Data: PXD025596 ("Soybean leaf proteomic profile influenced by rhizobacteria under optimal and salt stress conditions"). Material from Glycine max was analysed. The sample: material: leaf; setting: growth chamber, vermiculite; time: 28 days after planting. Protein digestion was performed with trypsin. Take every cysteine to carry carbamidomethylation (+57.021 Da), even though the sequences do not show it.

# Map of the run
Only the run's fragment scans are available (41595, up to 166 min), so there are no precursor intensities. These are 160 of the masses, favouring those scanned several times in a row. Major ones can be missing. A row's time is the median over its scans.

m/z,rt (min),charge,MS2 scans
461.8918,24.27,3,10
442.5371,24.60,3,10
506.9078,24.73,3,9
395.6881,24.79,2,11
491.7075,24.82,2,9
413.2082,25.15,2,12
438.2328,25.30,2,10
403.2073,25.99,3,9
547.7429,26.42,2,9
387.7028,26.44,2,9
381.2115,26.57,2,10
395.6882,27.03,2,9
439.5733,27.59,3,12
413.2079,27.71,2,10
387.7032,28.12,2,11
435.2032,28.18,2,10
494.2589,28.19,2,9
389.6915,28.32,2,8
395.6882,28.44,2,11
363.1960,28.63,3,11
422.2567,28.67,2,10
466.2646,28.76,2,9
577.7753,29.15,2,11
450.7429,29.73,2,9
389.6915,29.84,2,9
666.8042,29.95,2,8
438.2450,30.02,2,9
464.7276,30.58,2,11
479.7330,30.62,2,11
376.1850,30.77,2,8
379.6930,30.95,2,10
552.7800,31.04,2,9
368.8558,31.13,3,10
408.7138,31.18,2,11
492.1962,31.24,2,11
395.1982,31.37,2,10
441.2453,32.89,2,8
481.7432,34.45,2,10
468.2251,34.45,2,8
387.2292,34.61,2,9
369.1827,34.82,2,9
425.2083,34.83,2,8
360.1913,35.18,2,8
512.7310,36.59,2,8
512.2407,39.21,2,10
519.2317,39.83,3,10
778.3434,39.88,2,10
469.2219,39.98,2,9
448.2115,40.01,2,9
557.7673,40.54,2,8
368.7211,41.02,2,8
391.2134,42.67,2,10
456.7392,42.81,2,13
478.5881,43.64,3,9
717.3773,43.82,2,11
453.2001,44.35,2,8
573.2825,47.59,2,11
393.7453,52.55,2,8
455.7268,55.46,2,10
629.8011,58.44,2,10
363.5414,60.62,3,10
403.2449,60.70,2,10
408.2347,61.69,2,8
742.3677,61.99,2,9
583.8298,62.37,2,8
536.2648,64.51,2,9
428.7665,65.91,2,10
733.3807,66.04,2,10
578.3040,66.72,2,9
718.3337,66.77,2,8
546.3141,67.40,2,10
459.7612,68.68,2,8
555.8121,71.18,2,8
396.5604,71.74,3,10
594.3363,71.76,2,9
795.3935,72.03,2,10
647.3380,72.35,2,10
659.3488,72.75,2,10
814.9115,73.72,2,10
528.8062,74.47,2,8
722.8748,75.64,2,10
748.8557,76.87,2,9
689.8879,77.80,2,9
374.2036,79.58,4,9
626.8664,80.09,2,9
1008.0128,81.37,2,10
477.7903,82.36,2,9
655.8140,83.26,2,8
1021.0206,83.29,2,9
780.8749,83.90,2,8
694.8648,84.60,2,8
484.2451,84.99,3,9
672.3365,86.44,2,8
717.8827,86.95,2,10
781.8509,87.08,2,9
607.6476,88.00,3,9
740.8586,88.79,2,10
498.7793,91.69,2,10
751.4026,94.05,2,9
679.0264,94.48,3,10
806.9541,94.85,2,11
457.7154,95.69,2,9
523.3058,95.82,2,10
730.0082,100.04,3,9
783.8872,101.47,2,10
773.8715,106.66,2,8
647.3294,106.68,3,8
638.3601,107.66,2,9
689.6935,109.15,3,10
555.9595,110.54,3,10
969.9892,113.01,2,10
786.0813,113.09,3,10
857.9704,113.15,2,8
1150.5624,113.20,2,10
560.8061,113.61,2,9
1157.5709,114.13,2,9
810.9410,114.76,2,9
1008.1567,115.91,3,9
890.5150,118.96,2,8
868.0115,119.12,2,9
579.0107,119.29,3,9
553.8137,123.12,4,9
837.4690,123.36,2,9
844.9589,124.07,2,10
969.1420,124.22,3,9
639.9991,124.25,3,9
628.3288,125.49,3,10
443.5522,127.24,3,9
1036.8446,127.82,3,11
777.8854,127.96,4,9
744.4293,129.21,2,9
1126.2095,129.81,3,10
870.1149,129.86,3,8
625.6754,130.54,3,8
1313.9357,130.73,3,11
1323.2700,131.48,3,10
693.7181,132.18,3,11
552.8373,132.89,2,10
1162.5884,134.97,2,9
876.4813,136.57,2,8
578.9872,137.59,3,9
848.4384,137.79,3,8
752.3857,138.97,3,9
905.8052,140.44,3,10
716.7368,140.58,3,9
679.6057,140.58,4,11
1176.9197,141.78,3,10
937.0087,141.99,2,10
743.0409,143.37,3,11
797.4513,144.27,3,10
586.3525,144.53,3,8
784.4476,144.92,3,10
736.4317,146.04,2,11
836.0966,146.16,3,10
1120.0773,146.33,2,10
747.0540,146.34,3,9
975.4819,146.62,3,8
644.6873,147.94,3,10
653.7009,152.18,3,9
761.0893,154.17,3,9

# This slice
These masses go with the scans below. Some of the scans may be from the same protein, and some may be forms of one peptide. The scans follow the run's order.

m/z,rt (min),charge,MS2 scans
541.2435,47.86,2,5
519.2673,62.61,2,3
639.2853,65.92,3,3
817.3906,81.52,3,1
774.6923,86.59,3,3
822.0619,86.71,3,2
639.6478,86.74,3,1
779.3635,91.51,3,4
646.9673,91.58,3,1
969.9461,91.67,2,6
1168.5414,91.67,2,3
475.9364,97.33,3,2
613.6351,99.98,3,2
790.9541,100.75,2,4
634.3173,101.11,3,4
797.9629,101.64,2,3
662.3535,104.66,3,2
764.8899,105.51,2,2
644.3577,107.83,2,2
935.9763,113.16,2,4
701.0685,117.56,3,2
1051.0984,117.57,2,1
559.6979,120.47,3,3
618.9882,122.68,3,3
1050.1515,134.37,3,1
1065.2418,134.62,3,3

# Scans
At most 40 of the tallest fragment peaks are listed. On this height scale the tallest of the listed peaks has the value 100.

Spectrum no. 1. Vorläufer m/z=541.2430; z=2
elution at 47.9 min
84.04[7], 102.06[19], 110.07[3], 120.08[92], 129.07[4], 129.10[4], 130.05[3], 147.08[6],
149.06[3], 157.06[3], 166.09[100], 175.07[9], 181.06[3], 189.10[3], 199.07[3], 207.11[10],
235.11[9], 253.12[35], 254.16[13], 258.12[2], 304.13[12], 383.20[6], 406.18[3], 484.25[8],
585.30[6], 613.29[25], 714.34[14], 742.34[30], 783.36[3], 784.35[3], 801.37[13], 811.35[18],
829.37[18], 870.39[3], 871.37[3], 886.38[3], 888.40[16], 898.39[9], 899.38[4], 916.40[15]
Ranking:
- RPETEESSF - 99%
From: ACT domain-containing protein ACR (LOC100817063, I1MCA5)
Ion assignments:
mz,ion
166.09,y1 +F
253.12,y2 +S
254.16,b2 +RP
383.20,b3 +E
484.25,b4 +T
613.29,b5 +E
742.34,b6 +E
829.37,b7 +S
916.40,b8 +S
235.11,y2-H2O
811.35,b7-H2O
406.18,b7-H2O(2+)
898.39,b8-H2O
899.38,b8-NH3
585.30,a5
714.34,a6
801.37,a7
888.40,a8
147.08,int. SS-CO
157.06,int. SS-H2O
175.07,int. SS
84.04,Imm-E-H2O
102.06,Imm-E
120.08,Imm-F

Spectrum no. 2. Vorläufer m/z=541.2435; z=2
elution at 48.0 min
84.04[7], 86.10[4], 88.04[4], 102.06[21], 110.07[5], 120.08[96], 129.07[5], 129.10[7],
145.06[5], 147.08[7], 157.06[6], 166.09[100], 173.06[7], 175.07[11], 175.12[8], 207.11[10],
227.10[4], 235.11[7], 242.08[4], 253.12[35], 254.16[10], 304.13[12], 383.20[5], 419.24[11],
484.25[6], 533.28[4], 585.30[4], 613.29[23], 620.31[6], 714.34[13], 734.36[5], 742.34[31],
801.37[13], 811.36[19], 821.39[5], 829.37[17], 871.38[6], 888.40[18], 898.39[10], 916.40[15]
Same precursor as scan 1 and at about the same time. Recurring here: scan 1's b3, b4, b5, b6, b7, b8, y1 and y2.
Ranking:
- RPETEESSF - 99%
From: ACT domain-containing protein ACR (LOC100817063, I1MCA5)
Ion assignments:
mz,ion
166.09,y1 +F
253.12,y2 +S
254.16,b2 +RP
383.20,b3 +E
484.25,b4 +T
613.29,b5 +E
742.34,b6 +E
829.37,b7 +S
916.40,b8 +S
235.11,y2-H2O
811.36,b7-H2O
898.39,b8-H2O
585.30,a5
714.34,a6
801.37,a7
888.40,a8
147.08,int. SS-CO
157.06,int. SS-H2O
175.07,int. SS
227.10,int. PE
84.04,Imm-E-H2O
102.06,Imm-E
120.08,Imm-F
Likely interfering peptide: DGSSNSNPFR/2 at m/z 540.74, with b2 173.06, y1 175.12, y3 419.24, y4 533.28, y5 620.31, y6 734.36, y7 821.39

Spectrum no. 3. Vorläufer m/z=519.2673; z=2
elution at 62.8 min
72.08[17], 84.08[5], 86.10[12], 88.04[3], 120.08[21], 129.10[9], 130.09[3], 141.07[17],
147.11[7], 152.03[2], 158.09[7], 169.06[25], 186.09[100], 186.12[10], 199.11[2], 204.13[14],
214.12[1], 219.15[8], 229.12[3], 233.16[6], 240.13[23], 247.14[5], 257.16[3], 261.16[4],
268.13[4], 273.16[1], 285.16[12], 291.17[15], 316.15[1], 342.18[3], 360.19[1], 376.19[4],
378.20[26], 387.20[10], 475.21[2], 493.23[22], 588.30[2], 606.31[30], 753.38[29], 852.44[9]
Ranking:
- ANVFLDSSGK - 99%
From: ACT domain-containing protein ACR (LOC100817063, I1MCA5)
Ion assignments:
mz,ion
147.11,y1 +K
204.13,y2 +G
291.17,y3 +S
378.20,y4 +S
493.23,y5 +D
606.31,y6 +L
753.38,y7 +F
852.44,y8 +V
186.09,b2 +AN
285.16,b3 +V
129.10,y1-H2O
130.09,y1-NH3
186.12,y2-H2O
273.16,y3-H2O
360.19,y4-H2O
475.21,y5-H2O
588.30,y6-H2O
169.06,b2-NH3
268.13,b3-NH3
158.09,a2
257.16,a3
214.12,int. NV
219.15,int. VF-CO
229.12,int. LD
233.16,int. FL-CO
247.14,int. VF
261.16,int. FL
316.15,int. LDS
376.19,int. FLD
72.08,Imm-V
84.08,Imm-K-NH3
86.10,Imm-L/I
88.04,Imm-D
120.08,Imm-F

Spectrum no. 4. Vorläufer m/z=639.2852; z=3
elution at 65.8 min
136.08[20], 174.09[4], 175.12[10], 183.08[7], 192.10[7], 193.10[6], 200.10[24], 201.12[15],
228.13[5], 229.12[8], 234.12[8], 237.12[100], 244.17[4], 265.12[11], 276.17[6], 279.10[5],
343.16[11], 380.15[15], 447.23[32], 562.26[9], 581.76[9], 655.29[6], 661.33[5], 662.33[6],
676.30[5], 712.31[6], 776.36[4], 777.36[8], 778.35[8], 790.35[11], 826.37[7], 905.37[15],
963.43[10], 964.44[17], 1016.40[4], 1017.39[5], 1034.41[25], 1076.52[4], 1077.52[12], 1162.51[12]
Ranking:
- TYDLNFKEDNNDGSQR - 99%
From: phosphopyruvate hydratase (LOC547752, I1NAI7)
Ion assignments:
mz,ion
175.12,y1 +R
447.23,y4 +GSQ
562.26,y5 +D
676.30,y6 +N
790.35,y7 +N
905.37,y8 +D
1034.41,y9 +E
1162.51,y10 +K
581.76,y10(2+)
655.29,y11(2+) +F
712.31,y12(2+) +N
826.37,y14(2+) +DL
265.12,b2 +TY
380.15,b3 +D
1016.40,y9-H2O
1017.39,y9-NH3
237.12,a2
201.12,int. DL-CO
228.13,int. LN
229.12,int. DL
276.17,int. FK
279.10,int. YD
343.16,int. DLN
136.08,Imm-Y

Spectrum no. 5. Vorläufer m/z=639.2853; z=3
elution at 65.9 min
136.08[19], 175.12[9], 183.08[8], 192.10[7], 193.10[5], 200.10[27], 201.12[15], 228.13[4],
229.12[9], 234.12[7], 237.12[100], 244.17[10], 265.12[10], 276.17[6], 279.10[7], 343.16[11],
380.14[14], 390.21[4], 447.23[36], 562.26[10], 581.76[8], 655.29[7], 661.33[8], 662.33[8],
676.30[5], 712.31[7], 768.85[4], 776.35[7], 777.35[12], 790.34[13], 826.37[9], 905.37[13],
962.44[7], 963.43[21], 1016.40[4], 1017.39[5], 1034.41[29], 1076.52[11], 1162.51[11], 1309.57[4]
Same precursor as scan 4 and at about the same time. The peaks in common include scan 4's y7, y8, y9, y10, y10(2+), y11(2+), y12(2+) and y14(2+).
Ranking:
- TYDLNFKEDNNDGSQR - 99%
From: phosphopyruvate hydratase (LOC547752, I1NAI7)
Ion assignments:
mz,ion
175.12,y1 +R
390.21,y3 +SQ
447.23,y4 +G
562.26,y5 +D
676.30,y6 +N
790.34,y7 +N
905.37,y8 +D
1034.41,y9 +E
1162.51,y10 +K
581.76,y10(2+)
1309.57,y11 +F
655.29,y11(2+)
712.31,y12(2+) +N
768.85,y13(2+) +L
826.37,y14(2+) +D
265.12,b2 +TY
380.14,b3 +D
1016.40,y9-H2O
1017.39,y9-NH3
237.12,a2
201.12,int. DL-CO
228.13,int. LN
229.12,int. DL
276.17,int. FK
279.10,int. YD
343.16,int. DLN
136.08,Imm-Y

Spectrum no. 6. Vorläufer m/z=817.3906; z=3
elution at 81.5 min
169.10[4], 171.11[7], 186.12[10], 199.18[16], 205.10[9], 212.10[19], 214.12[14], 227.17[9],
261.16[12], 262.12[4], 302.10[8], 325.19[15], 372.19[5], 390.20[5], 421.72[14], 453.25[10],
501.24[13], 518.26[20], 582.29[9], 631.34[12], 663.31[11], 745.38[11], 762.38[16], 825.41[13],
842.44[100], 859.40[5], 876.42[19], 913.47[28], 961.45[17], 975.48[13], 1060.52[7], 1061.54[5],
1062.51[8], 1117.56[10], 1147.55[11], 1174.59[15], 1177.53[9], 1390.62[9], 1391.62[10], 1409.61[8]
Ranking:
- KYGQDAVNVGDEGGFAPNIQENK - 99%
From: a variant or close relative of phosphopyruvate hydratase (LOC547752, I1NAI7)
Ion assignments:
mz,ion
261.16,y2 +NK
390.20,y3 +E
518.26,y4 +Q
631.34,y5 +I
745.38,y6 +N
842.44,y7 +P
421.72,y7(2+)
913.47,y8 +A
1060.52,y9 +F
1117.56,y10 +G
1174.59,y11 +G
663.31,b6
762.38,b7 +V
876.42,b8 +N
975.48,b9 +V
1147.55,b11 +GD
1390.62,b14 +EGG
372.19,y3-H2O
501.24,y4-NH3
825.41,y7-NH3
859.40,b8-NH3
169.10,int. AP
171.11,int. AV
186.12,int. VN-CO
205.10,int. GF
212.10,int. PN
214.12,int. VN
262.12,int. GGF
302.10,int. GDE
325.19,int. PNI
453.25,int. PNIQ
582.29,int. PNIQE
1391.62,b14 M+1

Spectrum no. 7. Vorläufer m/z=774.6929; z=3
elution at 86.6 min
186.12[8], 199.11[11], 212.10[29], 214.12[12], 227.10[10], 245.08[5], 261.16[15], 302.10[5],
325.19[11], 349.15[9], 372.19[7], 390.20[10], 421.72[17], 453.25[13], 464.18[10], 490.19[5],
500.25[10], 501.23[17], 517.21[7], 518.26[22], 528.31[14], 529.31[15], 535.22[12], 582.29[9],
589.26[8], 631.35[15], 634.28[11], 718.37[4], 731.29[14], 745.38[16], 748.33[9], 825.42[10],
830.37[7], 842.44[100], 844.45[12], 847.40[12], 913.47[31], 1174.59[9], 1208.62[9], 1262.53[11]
Relative to scan 6, this peptide measures about 128.09 Da lighter. Shared peaks include scan 6's y3, y4, y5, y6, y7, y7(2+), y8 and y11. Shifted by that mass: that scan's b6 to 535.22 (b5 here), b7 to 634.28 (b6 here), b8 to 748.33 (b7 here), b9 to 847.40 (b8 here), b14 to 1262.53 (b13 here).
Ranking:
- YGQDAVNVGDEGGFAPNIQENK - 99%
From: a variant or close relative of phosphopyruvate hydratase (LOC547752, I1NAI7)
Ion assignments:
mz,ion
261.16,y2 +NK
390.20,y3 +E
518.26,y4 +Q
631.35,y5 +I
745.38,y6 +N
842.44,y7 +P
421.72,y7(2+)
913.47,y8 +A
1174.59,y11 +GGF
349.15,b3 +YGQ
464.18,b4 +D
535.22,b5 +A
634.28,b6 +V
748.33,b7 +N
847.40,b8 +V
1262.53,b13
372.19,y3-H2O
500.25,y4-H2O
501.23,y4-NH3
825.42,y7-NH3
517.21,b5-H2O
731.29,b7-NH3
830.37,b8-NH3
186.12,int. VN-CO
212.10,int. PN
214.12,int. VN
245.08,int. DE
302.10,int. GDE
325.19,int. PNI
453.25,int. PNIQ
582.29,int. PNIQE

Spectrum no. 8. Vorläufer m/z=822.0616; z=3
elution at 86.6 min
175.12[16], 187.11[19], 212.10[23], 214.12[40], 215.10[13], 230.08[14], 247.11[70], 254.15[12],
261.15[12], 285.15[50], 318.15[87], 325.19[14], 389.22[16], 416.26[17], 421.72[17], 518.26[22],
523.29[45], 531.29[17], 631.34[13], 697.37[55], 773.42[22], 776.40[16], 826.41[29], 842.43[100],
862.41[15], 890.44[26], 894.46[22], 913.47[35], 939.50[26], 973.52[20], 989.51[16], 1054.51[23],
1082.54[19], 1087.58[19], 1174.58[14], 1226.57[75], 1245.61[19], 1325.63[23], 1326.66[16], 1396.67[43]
Ranking:
- KYGQDAINVGDEGGFAPNIQENK - 90%
From: phosphopyruvate hydratase (LOC547752, I1NAI7)
Ion assignments:
mz,ion
261.15,y2 +NK
518.26,y4 +QE
631.34,y5 +I
842.43,y7 +PN
421.72,y7(2+)
913.47,y8 +A
1174.58,y11 +GGF
776.40,b7
890.44,b8 +N
989.51,b9 +V
325.19,int. PNI
Likely interfering peptide: VM[Oxidation]AVGDDIEPYYVR/2 at m/z 821.89, with y1 175.12, b2 247.11, b3 318.15, y5 697.37, y6 826.41, y7 939.50, y8 1054.51, y10 1226.57, y12 1396.67

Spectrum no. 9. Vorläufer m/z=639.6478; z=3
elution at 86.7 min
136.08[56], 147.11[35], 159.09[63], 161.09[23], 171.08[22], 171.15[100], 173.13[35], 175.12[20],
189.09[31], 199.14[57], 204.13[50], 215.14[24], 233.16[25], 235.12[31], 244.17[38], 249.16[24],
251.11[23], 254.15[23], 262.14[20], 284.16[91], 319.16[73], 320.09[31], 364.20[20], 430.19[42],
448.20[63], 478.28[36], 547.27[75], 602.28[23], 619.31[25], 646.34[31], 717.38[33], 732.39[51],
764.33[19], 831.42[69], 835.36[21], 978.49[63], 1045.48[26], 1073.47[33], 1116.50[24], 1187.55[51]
Ranking:
- VVIGM[Oxidation]DVAASEFYKEDK - 90%
From: phosphopyruvate hydratase (LOC547752, I1NAI7)
Ion assignments:
mz,ion
147.11,y1 +K
262.14,y2 +D
1045.48,y8
1187.55,y10 +AA
199.14,b2 +VV
171.15,a2
320.09,int. GM[Oxidation]D
136.08,Imm-Y

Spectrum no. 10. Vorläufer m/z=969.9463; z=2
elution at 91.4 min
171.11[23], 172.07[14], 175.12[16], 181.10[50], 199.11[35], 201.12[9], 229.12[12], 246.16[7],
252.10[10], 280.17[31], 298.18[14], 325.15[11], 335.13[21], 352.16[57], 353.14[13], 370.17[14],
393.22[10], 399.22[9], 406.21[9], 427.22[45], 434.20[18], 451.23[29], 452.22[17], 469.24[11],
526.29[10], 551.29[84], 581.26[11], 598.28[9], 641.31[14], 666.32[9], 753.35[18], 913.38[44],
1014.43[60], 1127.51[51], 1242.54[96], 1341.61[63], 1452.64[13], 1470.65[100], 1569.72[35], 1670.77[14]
Ranking:
- GNPTVEVDLTCSDGTFAR - 99%
From: phosphopyruvate hydratase (LOC547752, I1NAI7)
Ion assignments:
mz,ion
175.12,y1 +R
246.16,y2 +A
393.22,y3 +F
551.29,y5 +GT
666.32,y6 +D
753.35,y7 +S
913.38,y8 +C
1014.43,y9 +T
1127.51,y10 +L
1242.54,y11 +D
1341.61,y12 +V
1470.65,y13 +E
1569.72,y14 +V
1670.77,y15 +T
172.07,b2 +GN
370.17,b4 +PT
469.24,b5 +V
598.28,b6 +E
1452.64,y13-H2O
252.10,b3-NH3
352.16,b4-H2O
451.23,b5-H2O
452.22,b5-NH3
581.26,b6-NH3
171.11,int. PT-CO
181.10,int. PT-H2O
199.11,int. PT
201.12,int. TV
229.12,int. VE
280.17,int. PTV-H2O
298.18,int. PTV
427.22,int. PTVE
526.29,int. PTVEV
641.31,int. PTVEVD

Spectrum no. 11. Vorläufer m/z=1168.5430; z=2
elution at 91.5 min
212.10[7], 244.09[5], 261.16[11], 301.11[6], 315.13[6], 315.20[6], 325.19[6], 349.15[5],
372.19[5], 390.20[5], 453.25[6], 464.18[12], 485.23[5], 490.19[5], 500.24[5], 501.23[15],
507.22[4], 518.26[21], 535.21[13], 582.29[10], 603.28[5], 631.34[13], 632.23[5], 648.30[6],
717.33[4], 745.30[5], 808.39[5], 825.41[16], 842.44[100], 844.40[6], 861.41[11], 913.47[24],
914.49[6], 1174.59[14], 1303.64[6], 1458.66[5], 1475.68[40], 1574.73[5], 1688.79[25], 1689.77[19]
Relative to scan 8, this peptide measures about 128.09 Da lighter. Recurring here: that scan's y2, y4, y5, y7, y8 and y11. Shifted by that mass: scan 8's b7 to 648.30 (b6 here), b9 to 861.41 (b8 here).
Ranking:
- YGQDAINVGDEGGFAPNIQENK - 99%
From: phosphopyruvate hydratase (LOC547752, I1NAI7)
Ion assignments:
mz,ion
261.16,y2 +NK
390.20,y3 +E
518.26,y4 +Q
631.34,y5 +I
842.44,y7 +PN
913.47,y8 +A
1174.59,y11 +GGF
1303.64,y12 +E
1475.68,y14 +GD
1574.73,y15 +V
1688.79,y16 +N
349.15,b3 +YGQ
464.18,b4 +D
535.21,b5 +A
648.30,b6 +I
861.41,b8 +NV
372.19,y3-H2O
500.24,y4-H2O
501.23,y4-NH3
825.41,y7-NH3
1458.66,y14-NH3
745.30,b7-NH3
844.40,b8-NH3
507.22,a5
212.10,int. PN
244.09,int. QD
301.11,int. GQD
315.13,int. QDA
325.19,int. PNI
453.25,int. PNIQ
485.23,int. NIQE
582.29,int. PNIQE

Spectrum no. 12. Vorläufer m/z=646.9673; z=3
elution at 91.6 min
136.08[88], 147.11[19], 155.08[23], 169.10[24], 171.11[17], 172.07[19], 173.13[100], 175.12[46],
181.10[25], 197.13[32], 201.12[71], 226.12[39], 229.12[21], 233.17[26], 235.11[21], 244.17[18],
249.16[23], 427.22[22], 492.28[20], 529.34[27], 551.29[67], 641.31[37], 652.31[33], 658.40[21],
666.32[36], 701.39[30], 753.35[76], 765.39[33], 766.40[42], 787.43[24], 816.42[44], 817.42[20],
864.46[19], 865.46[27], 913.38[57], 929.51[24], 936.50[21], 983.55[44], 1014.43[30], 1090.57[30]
Same neutral mass as scan 10, at another charge and at about the same time. Recurring here: scan 10's b2, y1, y5, y6, y7, y8 and y9.
Ranking:
- GNPTVEVDLTCSDGTFAR - 90%
From: phosphopyruvate hydratase (LOC547752, I1NAI7)
Ion assignments:
mz,ion
175.12,y1 +R
551.29,y5
666.32,y6 +D
753.35,y7 +S
913.38,y8 +C
1014.43,y9 +T
172.07,b2 +GN
427.22,int. PTVE
641.31,int. PTVEVD

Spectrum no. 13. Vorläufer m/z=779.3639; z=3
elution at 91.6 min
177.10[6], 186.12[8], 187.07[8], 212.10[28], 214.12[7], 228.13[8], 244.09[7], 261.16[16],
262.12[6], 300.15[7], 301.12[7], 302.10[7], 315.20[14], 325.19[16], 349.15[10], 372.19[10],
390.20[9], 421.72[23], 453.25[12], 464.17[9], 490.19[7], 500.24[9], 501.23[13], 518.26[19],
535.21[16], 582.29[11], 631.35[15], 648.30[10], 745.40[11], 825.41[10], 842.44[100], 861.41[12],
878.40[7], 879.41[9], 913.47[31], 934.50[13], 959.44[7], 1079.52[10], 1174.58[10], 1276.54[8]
The same neutral mass as scan 11, in a different charge state and at about the same time. Recurring here: that scan's b8, y2, y3, y4, y5, y7, y8 and y11.
Ranking:
- YGQDAINVGDEGGFAPNIQENK - 99%
From: phosphopyruvate hydratase (LOC547752, I1NAI7)
Ion assignments:
mz,ion
261.16,y2 +NK
390.20,y3 +E
518.26,y4 +Q
631.35,y5 +I
842.44,y7 +PN
421.72,y7(2+)
913.47,y8 +A
1174.58,y11 +GGF
349.15,b3 +YGQ
464.17,b4 +D
535.21,b5 +A
648.30,b6 +I
861.41,b8 +NV
1276.54,b13
372.19,y3-H2O
500.24,y4-H2O
501.23,y4-NH3
825.41,y7-NH3
186.12,int. NV-CO
187.07,int. DA
212.10,int. PN
214.12,int. NV
228.13,int. IN
244.09,int. QD
262.12,int. GGF
300.15,int. DAI
301.12,int. GQD
302.10,int. GDE
325.19,int. PNI
453.25,int. PNIQ
582.29,int. PNIQE

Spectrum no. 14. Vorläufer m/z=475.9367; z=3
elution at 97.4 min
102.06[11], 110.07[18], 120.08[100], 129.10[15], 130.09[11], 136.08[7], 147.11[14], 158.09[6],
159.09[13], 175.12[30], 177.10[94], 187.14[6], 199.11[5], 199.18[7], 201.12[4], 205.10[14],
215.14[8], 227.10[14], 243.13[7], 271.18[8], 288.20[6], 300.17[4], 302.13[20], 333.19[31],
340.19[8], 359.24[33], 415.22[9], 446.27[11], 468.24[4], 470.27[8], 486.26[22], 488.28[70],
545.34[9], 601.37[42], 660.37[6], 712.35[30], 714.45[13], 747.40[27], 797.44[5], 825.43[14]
Ranking:
- KVEEPELLEAIR - 99%
From: a variant or close relative of ACT domain-containing protein ACR (LOC100817063, I1MCA5)
Ion assignments:
mz,ion
175.12,y1 +R
288.20,y2 +I
359.24,y3 +A
488.28,y4 +E
601.37,y5 +L
714.45,y6 +L
486.26,b4
712.35,b6 +PE
825.43,b7 +L
158.09,y1-NH3
271.18,y2-NH3
470.27,y4-H2O
340.19,b3-NH3
468.24,b4-H2O
797.44,a7
102.06,Imm-E

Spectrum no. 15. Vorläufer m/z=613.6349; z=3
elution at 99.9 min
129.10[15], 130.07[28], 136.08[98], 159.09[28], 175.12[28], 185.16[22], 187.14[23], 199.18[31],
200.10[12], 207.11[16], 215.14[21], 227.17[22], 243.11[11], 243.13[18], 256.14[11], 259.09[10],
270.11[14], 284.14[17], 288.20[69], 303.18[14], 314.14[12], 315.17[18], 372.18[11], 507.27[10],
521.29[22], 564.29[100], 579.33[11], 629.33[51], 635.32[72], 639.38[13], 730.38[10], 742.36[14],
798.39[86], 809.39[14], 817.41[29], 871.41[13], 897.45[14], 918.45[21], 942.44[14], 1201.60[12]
Ranking:
- IEEELGAEAVYAGANFR - 99%
From: phosphopyruvate hydratase (LOC547752, I1NAI7)
Ion assignments:
mz,ion
175.12,y1 +R
507.27,y4 +ANF
564.29,y5 +G
635.32,y6 +A
798.39,y7 +Y
897.45,y8 +V
243.13,b2 +IE
372.18,b3 +E
742.36,b7
871.41,b8 +E
942.44,b9 +A
215.14,a2
200.10,int. AGA
243.11,int. GAN
259.09,int. EE
314.14,int. AGAN
136.08,Imm-Y
Likely interfering peptide: LLAQNVPWTSTPEDIR/3 at m/z 613.99, with b2 227.17, y2 288.20, y5 629.33, b6 639.38, y7 817.41, y8 918.45

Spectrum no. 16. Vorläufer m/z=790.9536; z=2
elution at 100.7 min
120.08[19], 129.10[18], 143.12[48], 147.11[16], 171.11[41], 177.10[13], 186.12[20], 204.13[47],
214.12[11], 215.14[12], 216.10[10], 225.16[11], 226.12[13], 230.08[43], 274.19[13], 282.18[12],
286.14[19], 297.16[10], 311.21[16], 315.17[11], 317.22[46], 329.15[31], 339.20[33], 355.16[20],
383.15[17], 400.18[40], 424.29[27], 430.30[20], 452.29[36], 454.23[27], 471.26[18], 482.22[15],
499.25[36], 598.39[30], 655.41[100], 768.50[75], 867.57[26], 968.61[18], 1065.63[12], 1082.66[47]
Ranking:
- AVDNVNTVIGPALIGK - 99%
From: phosphopyruvate hydratase (LOC547752, I1NAI7)
Ion assignments:
mz,ion
147.11,y1 +K
204.13,y2 +G
317.22,y3 +I
430.30,y4 +L
598.39,y6 +PA
655.41,y7 +G
768.50,y8 +I
867.57,y9 +V
968.61,y10 +T
1082.66,y11 +N
171.11,b2 +AV
286.14,b3 +D
400.18,b4 +N
499.25,b5 +V
129.10,y1-H2O
186.12,y2-H2O
1065.63,y11-NH3
383.15,b4-NH3
482.22,b5-NH3
143.12,a2
471.26,a5
214.12,int. NV
216.10,int. NT
226.12,int. GPA
230.08,int. DN
282.18,int. PAL
297.16,int. VNT-H2O
315.17,int. VNT
329.15,int. VDN
339.20,int. IGPA
452.29,int. PALIG

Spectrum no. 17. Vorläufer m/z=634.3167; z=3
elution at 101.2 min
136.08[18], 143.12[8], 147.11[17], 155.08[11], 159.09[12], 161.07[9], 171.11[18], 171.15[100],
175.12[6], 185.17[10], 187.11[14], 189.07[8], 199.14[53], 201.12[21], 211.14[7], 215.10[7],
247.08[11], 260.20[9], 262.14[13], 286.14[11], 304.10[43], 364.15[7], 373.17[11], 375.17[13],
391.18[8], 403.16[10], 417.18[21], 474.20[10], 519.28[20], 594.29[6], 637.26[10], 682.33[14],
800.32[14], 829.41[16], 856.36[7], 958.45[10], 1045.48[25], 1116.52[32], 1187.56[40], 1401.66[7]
Against scan 9, this peptide measures about 15.99 Da lighter. Shared peaks include that scan's b2, y1, y2, y8 and y10.
Ranking:
- VVIGMDVAASEFYKEDK - 99%
From: phosphopyruvate hydratase (LOC547752, I1NAI7)
Ion assignments:
mz,ion
147.11,y1 +K
262.14,y2 +D
391.18,y3 +E
519.28,y4 +K
682.33,y5 +Y
829.41,y6 +F
958.45,y7 +E
1045.48,y8 +S
1116.52,y9 +A
1187.56,y10 +A
594.29,y10(2+)
1401.66,y12 +DV
199.14,b2 +VV
373.17,y3-H2O
171.15,a2
143.12,int. IG-CO
161.07,int. GM-CO
171.11,int. IG
187.11,int. DV-CO
189.07,int. GM
215.10,int. DV
247.08,int. MD
286.14,int. DVA
304.10,int. GMD
364.15,int. SEF
403.16,int. GMDV
417.18,int. IGMD
136.08,Imm-Y

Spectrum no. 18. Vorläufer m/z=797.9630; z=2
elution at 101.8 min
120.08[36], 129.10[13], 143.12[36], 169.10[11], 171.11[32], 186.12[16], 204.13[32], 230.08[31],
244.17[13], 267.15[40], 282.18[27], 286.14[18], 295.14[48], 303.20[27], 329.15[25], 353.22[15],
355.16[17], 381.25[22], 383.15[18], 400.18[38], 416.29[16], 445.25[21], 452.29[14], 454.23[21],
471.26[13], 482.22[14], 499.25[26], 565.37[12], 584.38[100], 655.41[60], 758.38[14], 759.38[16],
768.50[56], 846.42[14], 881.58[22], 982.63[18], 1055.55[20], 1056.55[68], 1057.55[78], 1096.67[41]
Ranking:
- AVDNVNTIIAPALVGK - 99%
From: a variant or close relative of phosphopyruvate hydratase (LOC547752, I1NAI7)
Ion assignments:
mz,ion
204.13,y2 +GK
303.20,y3 +V
416.29,y4 +L
584.38,y6 +PA
655.41,y7 +A
768.50,y8 +I
881.58,y9 +I
982.63,y10 +T
1096.67,y11 +N
171.11,b2 +AV
286.14,b3 +D
400.18,b4 +N
499.25,b5 +V
129.10,y1-H2O
186.12,y2-H2O
383.15,b4-NH3
482.22,b5-NH3
143.12,a2
471.26,a5
169.10,int. AP
230.08,int. DN
282.18,int. IAP
329.15,int. VDN
353.22,int. IAPA
381.25,int. PALV

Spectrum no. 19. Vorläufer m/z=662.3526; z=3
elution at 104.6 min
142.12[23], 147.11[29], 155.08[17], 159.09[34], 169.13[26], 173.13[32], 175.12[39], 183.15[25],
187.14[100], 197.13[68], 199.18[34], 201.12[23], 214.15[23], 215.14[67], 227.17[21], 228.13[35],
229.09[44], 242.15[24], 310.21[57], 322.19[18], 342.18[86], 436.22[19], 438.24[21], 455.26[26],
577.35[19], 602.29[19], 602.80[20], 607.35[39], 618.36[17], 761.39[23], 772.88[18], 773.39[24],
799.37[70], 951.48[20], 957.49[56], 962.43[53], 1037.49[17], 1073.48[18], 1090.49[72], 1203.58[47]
Ranking:
- LTIINNLIQYHPESSSR - 99%
From: a variant or close relative of ACT domain-containing protein ACR (LOC100817063, I1MCA5)
Ion assignments:
mz,ion
175.12,y1 +R
436.22,y4 +SSS
799.37,y7 +HPE
962.43,y8 +Y
1090.49,y9 +Q
1203.58,y10 +I
602.29,y10(2+)
772.88,y13(2+) +NNL
215.14,b2 +LT
1073.48,y9-NH3
197.13,b2-H2O
310.21,b3-H2O
187.14,a2
199.18,int. II-CO
214.15,int. IQ-CO
227.17,int. II
228.13,int. IN
229.09,int. NN
242.15,int. IQ
342.18,int. INN
455.26,int. IINN
602.80,y10(2+) M+1
773.39,y13(2+) M+1

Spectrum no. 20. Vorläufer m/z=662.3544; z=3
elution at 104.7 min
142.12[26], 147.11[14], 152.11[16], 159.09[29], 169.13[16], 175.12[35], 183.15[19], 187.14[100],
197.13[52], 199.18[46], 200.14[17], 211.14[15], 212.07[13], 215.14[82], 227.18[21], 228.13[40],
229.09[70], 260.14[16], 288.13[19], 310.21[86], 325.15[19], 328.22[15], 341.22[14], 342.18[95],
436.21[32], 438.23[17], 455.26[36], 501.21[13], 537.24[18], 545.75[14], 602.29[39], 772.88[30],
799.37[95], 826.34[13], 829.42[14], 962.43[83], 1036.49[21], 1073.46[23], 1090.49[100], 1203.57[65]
Same precursor as scan 19 and at about the same time. Recurring here: scan 19's y1, y4, y7, y8, y9, y10, y10(2+) and y13(2+).
Ranking:
- LTIINNLIQYHPESSSR - 99%
From: a variant or close relative of ACT domain-containing protein ACR (LOC100817063, I1MCA5)
Ion assignments:
mz,ion
175.12,y1 +R
436.21,y4 +SSS
799.37,y7 +HPE
962.43,y8 +Y
1090.49,y9 +Q
545.75,y9(2+)
1203.57,y10 +I
602.29,y10(2+)
772.88,y13(2+) +NNL
829.42,y14(2+) +I
215.14,b2 +LT
328.22,b3 +I
1073.46,y9-NH3
537.24,y9-NH3(2+)
197.13,b2-H2O
310.21,b3-H2O
187.14,a2
199.18,int. II-CO
200.14,int. IN-CO
227.18,int. II
228.13,int. IN
229.09,int. NN
341.22,int. IIN
342.18,int. INN
455.26,int. IINN

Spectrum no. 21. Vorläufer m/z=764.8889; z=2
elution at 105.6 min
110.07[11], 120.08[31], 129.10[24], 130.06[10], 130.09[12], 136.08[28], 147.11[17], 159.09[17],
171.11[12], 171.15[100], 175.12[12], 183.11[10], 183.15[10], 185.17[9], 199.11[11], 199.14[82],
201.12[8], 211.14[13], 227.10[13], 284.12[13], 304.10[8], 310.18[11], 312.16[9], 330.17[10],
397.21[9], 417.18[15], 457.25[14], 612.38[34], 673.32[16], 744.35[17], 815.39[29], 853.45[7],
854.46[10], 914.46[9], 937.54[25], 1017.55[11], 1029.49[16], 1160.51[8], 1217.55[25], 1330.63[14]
Against scan 17, the neutral mass is about 372.17 Da lighter. The peaks in common include that scan's b2 and y1. Shifted by that mass: scan 17's y5 to 310.18 (y2 here), y6 to 457.25 (y3 here), y8 to 673.32 (y5 here), y9 to 744.35 (y6 here), y10 to 815.39 (y7 here).
Ranking:
- VVIGMDVAASEFYK - 99%
From: phosphopyruvate hydratase (LOC547752, I1NAI7)
Ion assignments:
mz,ion
147.11,y1 +K
310.18,y2 +Y
457.25,y3 +F
673.32,y5 +SE
744.35,y6 +A
815.39,y7 +A
914.46,y8 +V
1029.49,y9 +D
1217.55,y11 +GM
1330.63,y12 +I
199.14,b2 +VV
129.10,y1-H2O
130.09,y1-NH3
171.15,a2
171.11,int. IG
304.10,int. GMD
417.18,int. IGMD
120.08,Imm-F
136.08,Imm-Y

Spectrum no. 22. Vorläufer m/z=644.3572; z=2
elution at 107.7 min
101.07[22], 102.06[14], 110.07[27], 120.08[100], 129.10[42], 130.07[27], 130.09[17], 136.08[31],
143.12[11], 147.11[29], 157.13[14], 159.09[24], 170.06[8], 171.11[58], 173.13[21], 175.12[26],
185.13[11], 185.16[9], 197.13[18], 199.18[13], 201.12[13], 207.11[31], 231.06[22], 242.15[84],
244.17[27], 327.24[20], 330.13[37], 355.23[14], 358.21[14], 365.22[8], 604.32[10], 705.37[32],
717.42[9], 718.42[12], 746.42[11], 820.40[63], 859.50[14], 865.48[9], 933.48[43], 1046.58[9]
Ranking:
- LGALLDTMNALR - 99%
From: a variant or close relative of ACT domain-containing protein ACR (LOC100817063, I1MCA5)
Ion assignments:
mz,ion
175.12,y1 +R
604.32,y5
705.37,y6 +T
820.40,y7 +D
933.48,y8 +L
171.11,b2 +LG
242.15,b3 +A
355.23,b4 +L
143.12,a2
327.24,a4

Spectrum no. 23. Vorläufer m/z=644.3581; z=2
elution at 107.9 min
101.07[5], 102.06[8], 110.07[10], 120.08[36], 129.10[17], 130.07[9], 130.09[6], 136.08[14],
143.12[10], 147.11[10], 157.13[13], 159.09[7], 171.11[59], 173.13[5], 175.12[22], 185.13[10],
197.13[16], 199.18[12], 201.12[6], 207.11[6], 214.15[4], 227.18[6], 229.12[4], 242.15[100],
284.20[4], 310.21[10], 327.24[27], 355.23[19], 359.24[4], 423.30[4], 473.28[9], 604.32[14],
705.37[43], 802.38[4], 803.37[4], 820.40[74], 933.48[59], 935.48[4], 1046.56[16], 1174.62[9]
Same precursor as scan 22 and at about the same time. The peaks in common include scan 22's b2, b3, b4, y1, y5, y6, y7 and y8.
Ranking:
- LGALLDTMNALR - 99%
From: a variant or close relative of ACT domain-containing protein ACR (LOC100817063, I1MCA5)
Ion assignments:
mz,ion
175.12,y1 +R
359.24,y3 +AL
473.28,y4 +N
604.32,y5 +M
705.37,y6 +T
820.40,y7 +D
933.48,y8 +L
1046.56,y9 +L
1174.62,y11 +GA
171.11,b2 +LG
242.15,b3 +A
355.23,b4 +L
802.38,y7-H2O
803.37,y7-NH3
143.12,a2
214.15,a3
327.24,a4
157.13,int. AL-CO
185.13,int. AL
199.18,int. LL-CO
201.12,int. LD-CO
227.18,int. LL
229.12,int. LD

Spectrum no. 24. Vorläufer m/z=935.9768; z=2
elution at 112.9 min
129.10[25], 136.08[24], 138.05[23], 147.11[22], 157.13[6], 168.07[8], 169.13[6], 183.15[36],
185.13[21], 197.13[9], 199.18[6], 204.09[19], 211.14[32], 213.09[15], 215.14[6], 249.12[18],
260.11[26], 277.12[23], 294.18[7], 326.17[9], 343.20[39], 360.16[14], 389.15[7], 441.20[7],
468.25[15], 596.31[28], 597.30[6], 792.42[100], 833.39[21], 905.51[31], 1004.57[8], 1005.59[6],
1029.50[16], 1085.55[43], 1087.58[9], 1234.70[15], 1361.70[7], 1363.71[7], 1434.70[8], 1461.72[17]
Ranking:
- LAMQEFM[Oxidation]VLPVGASSFK - 85%
- LAM[Oxidation]QEFMVLPVGASSFK - 10%
From: phosphopyruvate hydratase (LOC547752, I1NAI7)
Ion assignments, assuming the first:
mz,ion
147.11,y1 +K
294.18,y2 +F
468.25,y4 +SS
596.31,y6 +GA
792.42,y8 +PV
905.51,y9 +L
1004.57,y10 +V
185.13,b2 +LA
129.10,y1-H2O
157.13,a2
389.15,int. MQE

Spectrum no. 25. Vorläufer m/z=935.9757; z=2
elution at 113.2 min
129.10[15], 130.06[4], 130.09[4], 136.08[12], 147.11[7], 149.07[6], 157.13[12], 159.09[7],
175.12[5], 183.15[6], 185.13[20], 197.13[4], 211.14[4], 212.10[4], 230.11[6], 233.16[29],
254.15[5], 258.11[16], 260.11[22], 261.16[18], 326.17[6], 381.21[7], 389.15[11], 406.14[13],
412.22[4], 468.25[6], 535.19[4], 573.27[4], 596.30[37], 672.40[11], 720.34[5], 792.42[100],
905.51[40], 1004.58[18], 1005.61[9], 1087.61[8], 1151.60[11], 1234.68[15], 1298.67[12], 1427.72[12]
Same precursor as scan 24 and at about the same time. Recurring here: scan 24's b2, y1, y4, y6, y8, y9 and y10.
Ranking:
- LAMQEFM[Oxidation]VLPVGASSFK - 99%
From: phosphopyruvate hydratase (LOC547752, I1NAI7)
Ion assignments:
mz,ion
147.11,y1 +K
381.21,y3 +SF
468.25,y4 +S
596.30,y6 +GA
792.42,y8 +PV
905.51,y9 +L
1004.58,y10 +V
1151.60,y11 +M[Oxidation]
1298.67,y12 +F
1427.72,y13 +E
185.13,b2 +LA
573.27,b5 +MQE
720.34,b6 +F
129.10,y1-H2O
130.09,y1-NH3
1087.61,y11-CH4SO
1234.68,y12-CH4SO
157.13,a2
183.15,int. LP-CO
197.13,int. PV
211.14,int. LP
230.11,int. QE-CO
254.15,int. PVG
258.11,int. QE
260.11,int. MQ
389.15,int. MQE
412.22,int. PVGAS

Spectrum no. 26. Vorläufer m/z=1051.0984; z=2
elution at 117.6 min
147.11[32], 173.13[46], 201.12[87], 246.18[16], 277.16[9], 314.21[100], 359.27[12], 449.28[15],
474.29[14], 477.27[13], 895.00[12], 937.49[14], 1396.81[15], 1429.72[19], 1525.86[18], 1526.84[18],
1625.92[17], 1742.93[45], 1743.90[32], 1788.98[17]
Ranking:
- SLLYVETADRPGLLVDLVK - 99%
From: ACT domain-containing protein ACR (LOC100817063, I1MCA5)
Ion assignments:
mz,ion
147.11,y1 +K
246.18,y2 +V
359.27,y3 +L
474.29,y4 +D
1396.81,y13
1525.86,y14 +E
201.12,b2 +SL
314.21,b3 +L
477.27,b4 +Y
1742.93,b16
173.13,a2
449.28,a4
277.16,int. LY

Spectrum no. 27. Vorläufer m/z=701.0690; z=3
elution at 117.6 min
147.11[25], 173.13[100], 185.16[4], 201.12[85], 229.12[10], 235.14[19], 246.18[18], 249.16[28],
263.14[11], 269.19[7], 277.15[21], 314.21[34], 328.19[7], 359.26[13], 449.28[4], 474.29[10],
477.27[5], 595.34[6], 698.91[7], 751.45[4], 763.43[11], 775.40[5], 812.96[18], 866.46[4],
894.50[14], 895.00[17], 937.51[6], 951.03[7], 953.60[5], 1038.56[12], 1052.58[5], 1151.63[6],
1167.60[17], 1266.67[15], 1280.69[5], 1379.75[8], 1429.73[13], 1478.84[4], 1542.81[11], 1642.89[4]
Same neutral mass as scan 26, at another charge and at about the same time. Shared peaks include that scan's b2, b3, b4, y1, y2, y3 and y4.
Ranking:
- SLLYVETADRPGLLVDLVK - 99%
From: ACT domain-containing protein ACR (LOC100817063, I1MCA5)
Ion assignments:
mz,ion
147.11,y1 +K
246.18,y2 +V
359.26,y3 +L
474.29,y4 +D
953.60,y9
698.91,y13(2+)
763.43,y14(2+) +E
812.96,y15(2+) +V
894.50,y16(2+) +Y
951.03,y17(2+) +L
201.12,b2 +SL
314.21,b3 +L
477.27,b4 +Y
173.13,a2
449.28,a4
229.12,int. VE
235.14,int. YV-CO
249.16,int. LY-CO
263.14,int. YV
277.15,int. LY
328.19,int. LVD
595.34,int. PGLLVD
895.00,y16(2+) M+1

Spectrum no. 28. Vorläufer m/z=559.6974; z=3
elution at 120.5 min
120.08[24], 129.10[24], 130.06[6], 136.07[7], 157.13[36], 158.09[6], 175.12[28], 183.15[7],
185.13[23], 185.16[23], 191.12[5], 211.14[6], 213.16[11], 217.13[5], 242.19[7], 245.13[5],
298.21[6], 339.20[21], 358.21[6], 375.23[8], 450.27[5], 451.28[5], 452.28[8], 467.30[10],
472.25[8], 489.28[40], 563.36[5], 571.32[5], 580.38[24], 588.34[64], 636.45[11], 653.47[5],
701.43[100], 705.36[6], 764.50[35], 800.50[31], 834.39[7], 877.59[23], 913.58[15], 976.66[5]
Ranking:
- ALIKPLQLVLVNSLR - 99%
From: ACT domain-containing protein ACR (LOC100817063, I1MCA5)
Ion assignments:
mz,ion
175.12,y1 +R
375.23,y3 +SL
489.28,y4 +N
588.34,y5 +V
701.43,y6 +L
800.50,y7 +V
913.58,y8 +L
185.13,b2 +AL
298.21,b3 +I
636.45,b6 +KPL
764.50,b7 +Q
877.59,b8 +L
976.66,b9 +V
158.09,y1-NH3
358.21,y3-NH3
472.25,y4-NH3
571.32,y5-NH3
157.13,a2
183.15,int. PL-CO
185.16,int. LV-CO
211.14,int. PL
213.16,int. LV
242.19,int. IK
339.20,int. PLQ
467.30,int. KPLQ

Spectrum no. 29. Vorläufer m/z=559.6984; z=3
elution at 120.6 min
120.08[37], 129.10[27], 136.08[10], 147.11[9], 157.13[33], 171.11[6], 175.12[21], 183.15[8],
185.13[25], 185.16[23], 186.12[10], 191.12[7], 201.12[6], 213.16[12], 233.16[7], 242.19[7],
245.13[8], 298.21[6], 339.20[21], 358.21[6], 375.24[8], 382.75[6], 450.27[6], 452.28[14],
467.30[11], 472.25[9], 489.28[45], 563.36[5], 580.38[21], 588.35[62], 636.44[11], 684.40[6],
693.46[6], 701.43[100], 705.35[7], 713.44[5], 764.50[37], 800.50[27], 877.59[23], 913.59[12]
The same precursor as scan 28 and at about the same time. The peaks in common include that scan's b8, y1, y3, y4, y5, y6, y7 and y8.
Ranking:
- ALIKPLQLVLVNSLR - 99%
From: ACT domain-containing protein ACR (LOC100817063, I1MCA5)
Ion assignments:
mz,ion
175.12,y1 +R
375.24,y3 +SL
489.28,y4 +N
588.35,y5 +V
701.43,y6 +L
800.50,y7 +V
913.59,y8 +L
185.13,b2 +AL
298.21,b3 +I
636.44,b6 +KPL
764.50,b7 +Q
382.75,b7(2+)
877.59,b8 +L
358.21,y3-NH3
472.25,y4-NH3
684.40,y6-NH3
157.13,a2
185.16,int. LV-CO
201.12,int. SL
213.16,int. LV
242.19,int. IK
339.20,int. PLQ
452.28,int. PLQL
467.30,int. KPLQ

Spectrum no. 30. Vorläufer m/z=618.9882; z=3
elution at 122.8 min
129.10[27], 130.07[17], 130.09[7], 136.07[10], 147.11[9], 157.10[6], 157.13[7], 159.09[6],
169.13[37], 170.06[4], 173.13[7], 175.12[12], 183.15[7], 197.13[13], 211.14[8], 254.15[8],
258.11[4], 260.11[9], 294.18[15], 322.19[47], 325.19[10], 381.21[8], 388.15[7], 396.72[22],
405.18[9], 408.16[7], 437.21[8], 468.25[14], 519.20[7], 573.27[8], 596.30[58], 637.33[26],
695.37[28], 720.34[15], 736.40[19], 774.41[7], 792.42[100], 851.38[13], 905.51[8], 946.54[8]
Against scan 25, this peptide measures about 15.99 Da lighter. Recurring here: that scan's b5, b6, y1, y3, y4, y6, y8 and y9.
Ranking:
- LAMQEFMVLPVGASSFK - 99%
From: phosphopyruvate hydratase (LOC547752, I1NAI7)
Ion assignments:
mz,ion
147.11,y1 +K
294.18,y2 +F
381.21,y3 +S
468.25,y4 +S
596.30,y6 +GA
695.37,y7 +V
792.42,y8 +P
396.72,y8(2+)
905.51,y9 +L
573.27,b5
720.34,b6 +F
851.38,b7 +M
129.10,y1-H2O
130.09,y1-NH3
774.41,y8-H2O
157.13,a2
157.10,int. VG
169.13,int. PV-CO
183.15,int. LP-CO
197.13,int. PV
211.14,int. LP
254.15,int. PVG
258.11,int. QE
260.11,int. MQ
325.19,int. PVGA
405.18,int. QEF
408.16,int. EFM

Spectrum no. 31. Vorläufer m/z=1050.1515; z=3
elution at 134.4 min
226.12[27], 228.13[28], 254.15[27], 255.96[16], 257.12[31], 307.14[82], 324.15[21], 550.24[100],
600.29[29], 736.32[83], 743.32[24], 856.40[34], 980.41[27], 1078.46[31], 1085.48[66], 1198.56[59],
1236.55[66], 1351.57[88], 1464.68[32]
Ranking:
- DPTEQTAIDNLMVQQLDGTVNEWGWCK - 90%
From: phosphopyruvate hydratase (LOC547752, I1NAI7)
Ion assignments:
mz,ion
307.14,y2 +CK
550.24,y4 +GW
736.32,y5 +W
1236.55,y10
1351.57,y11 +D
743.32,b7
856.40,b8 +I
1085.48,b10 +DN
1198.56,b11 +L
228.13,int. NL
257.12,int. QQ

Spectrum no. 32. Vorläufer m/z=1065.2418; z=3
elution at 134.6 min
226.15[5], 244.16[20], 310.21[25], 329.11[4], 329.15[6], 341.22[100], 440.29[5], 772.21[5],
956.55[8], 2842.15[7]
Ranking:
- LTILNNMIQYHPESSAQLALGAAFGLVPPK - 60%
From: ACT domain-containing protein ACR (LOC100817063, I1MCA5), if the peptide is right
Ion assignments:
mz,ion
244.16,y2 +PK
341.22,y3 +P
440.29,y4 +V
956.55,y10
226.15,y2-H2O
310.21,b3-H2O

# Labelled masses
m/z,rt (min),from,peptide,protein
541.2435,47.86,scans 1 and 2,RPETEESSF,ACT domain-containing protein ACR (I1MCA5)
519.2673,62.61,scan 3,ANVFLDSSGK,ACT domain-containing protein ACR (I1MCA5)
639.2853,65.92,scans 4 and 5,TYDLNFKEDNNDGSQR,phosphopyruvate hydratase (I1NAI7)
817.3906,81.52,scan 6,KYGQDAVNVGDEGGFAPNIQENK,a variant or close relative of phosphopyruvate hydratase (I1NAI7)
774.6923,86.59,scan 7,YGQDAVNVGDEGGFAPNIQENK,a variant or close relative of phosphopyruvate hydratase (I1NAI7)
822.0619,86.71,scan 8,KYGQDAINVGDEGGFAPNIQENK,phosphopyruvate hydratase (I1NAI7)
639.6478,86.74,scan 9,VVIGM[Oxidation]DVAASEFYKEDK,phosphopyruvate hydratase (I1NAI7)
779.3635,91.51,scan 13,YGQDAINVGDEGGFAPNIQENK,phosphopyruvate hydratase (I1NAI7)
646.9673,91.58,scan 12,GNPTVEVDLTCSDGTFAR,phosphopyruvate hydratase (I1NAI7)
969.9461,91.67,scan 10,GNPTVEVDLTCSDGTFAR,phosphopyruvate hydratase (I1NAI7)
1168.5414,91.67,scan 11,YGQDAINVGDEGGFAPNIQENK,phosphopyruvate hydratase (I1NAI7)
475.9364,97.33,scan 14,KVEEPELLEAIR,a variant or close relative of ACT domain-containing protein ACR (I1MCA5)
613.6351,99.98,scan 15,IEEELGAEAVYAGANFR,phosphopyruvate hydratase (I1NAI7)
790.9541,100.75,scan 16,AVDNVNTVIGPALIGK,phosphopyruvate hydratase (I1NAI7)
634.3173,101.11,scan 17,VVIGMDVAASEFYKEDK,phosphopyruvate hydratase (I1NAI7)
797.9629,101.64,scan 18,AVDNVNTIIAPALVGK,a variant or close relative of phosphopyruvate hydratase (I1NAI7)
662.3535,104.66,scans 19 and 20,LTIINNLIQYHPESSSR,a variant or close relative of ACT domain-containing protein ACR (I1MCA5)
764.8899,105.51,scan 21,VVIGMDVAASEFYK,phosphopyruvate hydratase (I1NAI7)
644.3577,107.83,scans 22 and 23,LGALLDTMNALR,a variant or close relative of ACT domain-containing protein ACR (I1MCA5)
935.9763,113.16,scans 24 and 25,LAMQEFM[Oxidation]VLPVGASSFK,phosphopyruvate hydratase (I1NAI7)
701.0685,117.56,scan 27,SLLYVETADRPGLLVDLVK,ACT domain-containing protein ACR (I1MCA5)
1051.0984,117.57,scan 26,SLLYVETADRPGLLVDLVK,ACT domain-containing protein ACR (I1MCA5)
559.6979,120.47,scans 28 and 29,ALIKPLQLVLVNSLR,ACT domain-containing protein ACR (I1MCA5)
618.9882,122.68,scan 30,LAMQEFMVLPVGASSFK,phosphopyruvate hydratase (I1NAI7)
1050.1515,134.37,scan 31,DPTEQTAIDNLMVQQLDGTVNEWGWCK,phosphopyruvate hydratase (I1NAI7)
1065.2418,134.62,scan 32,LTILNNMIQYHPESSAQLALGAAFGLVPPK (uncertain),"ACT domain-containing protein ACR (I1MCA5), if the peptide is right"

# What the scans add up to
- Scans 1, 2, 3, 14, 19, 20, 22, 23, 26, 27, 28 and 29: 7 peptides of ACT domain-containing protein ACR (LOC100817063, I1MCA5) or of its close relatives. Scan 32 may belong here too.
- Scans 4, 5, 6, 7, 8, 9, 10, 11, 12, 13, 15, 16, 17, 18, 21, 24, 25, 30 and 31: 13 peptides of phosphopyruvate hydratase (LOC547752, I1NAI7) or of its close relatives.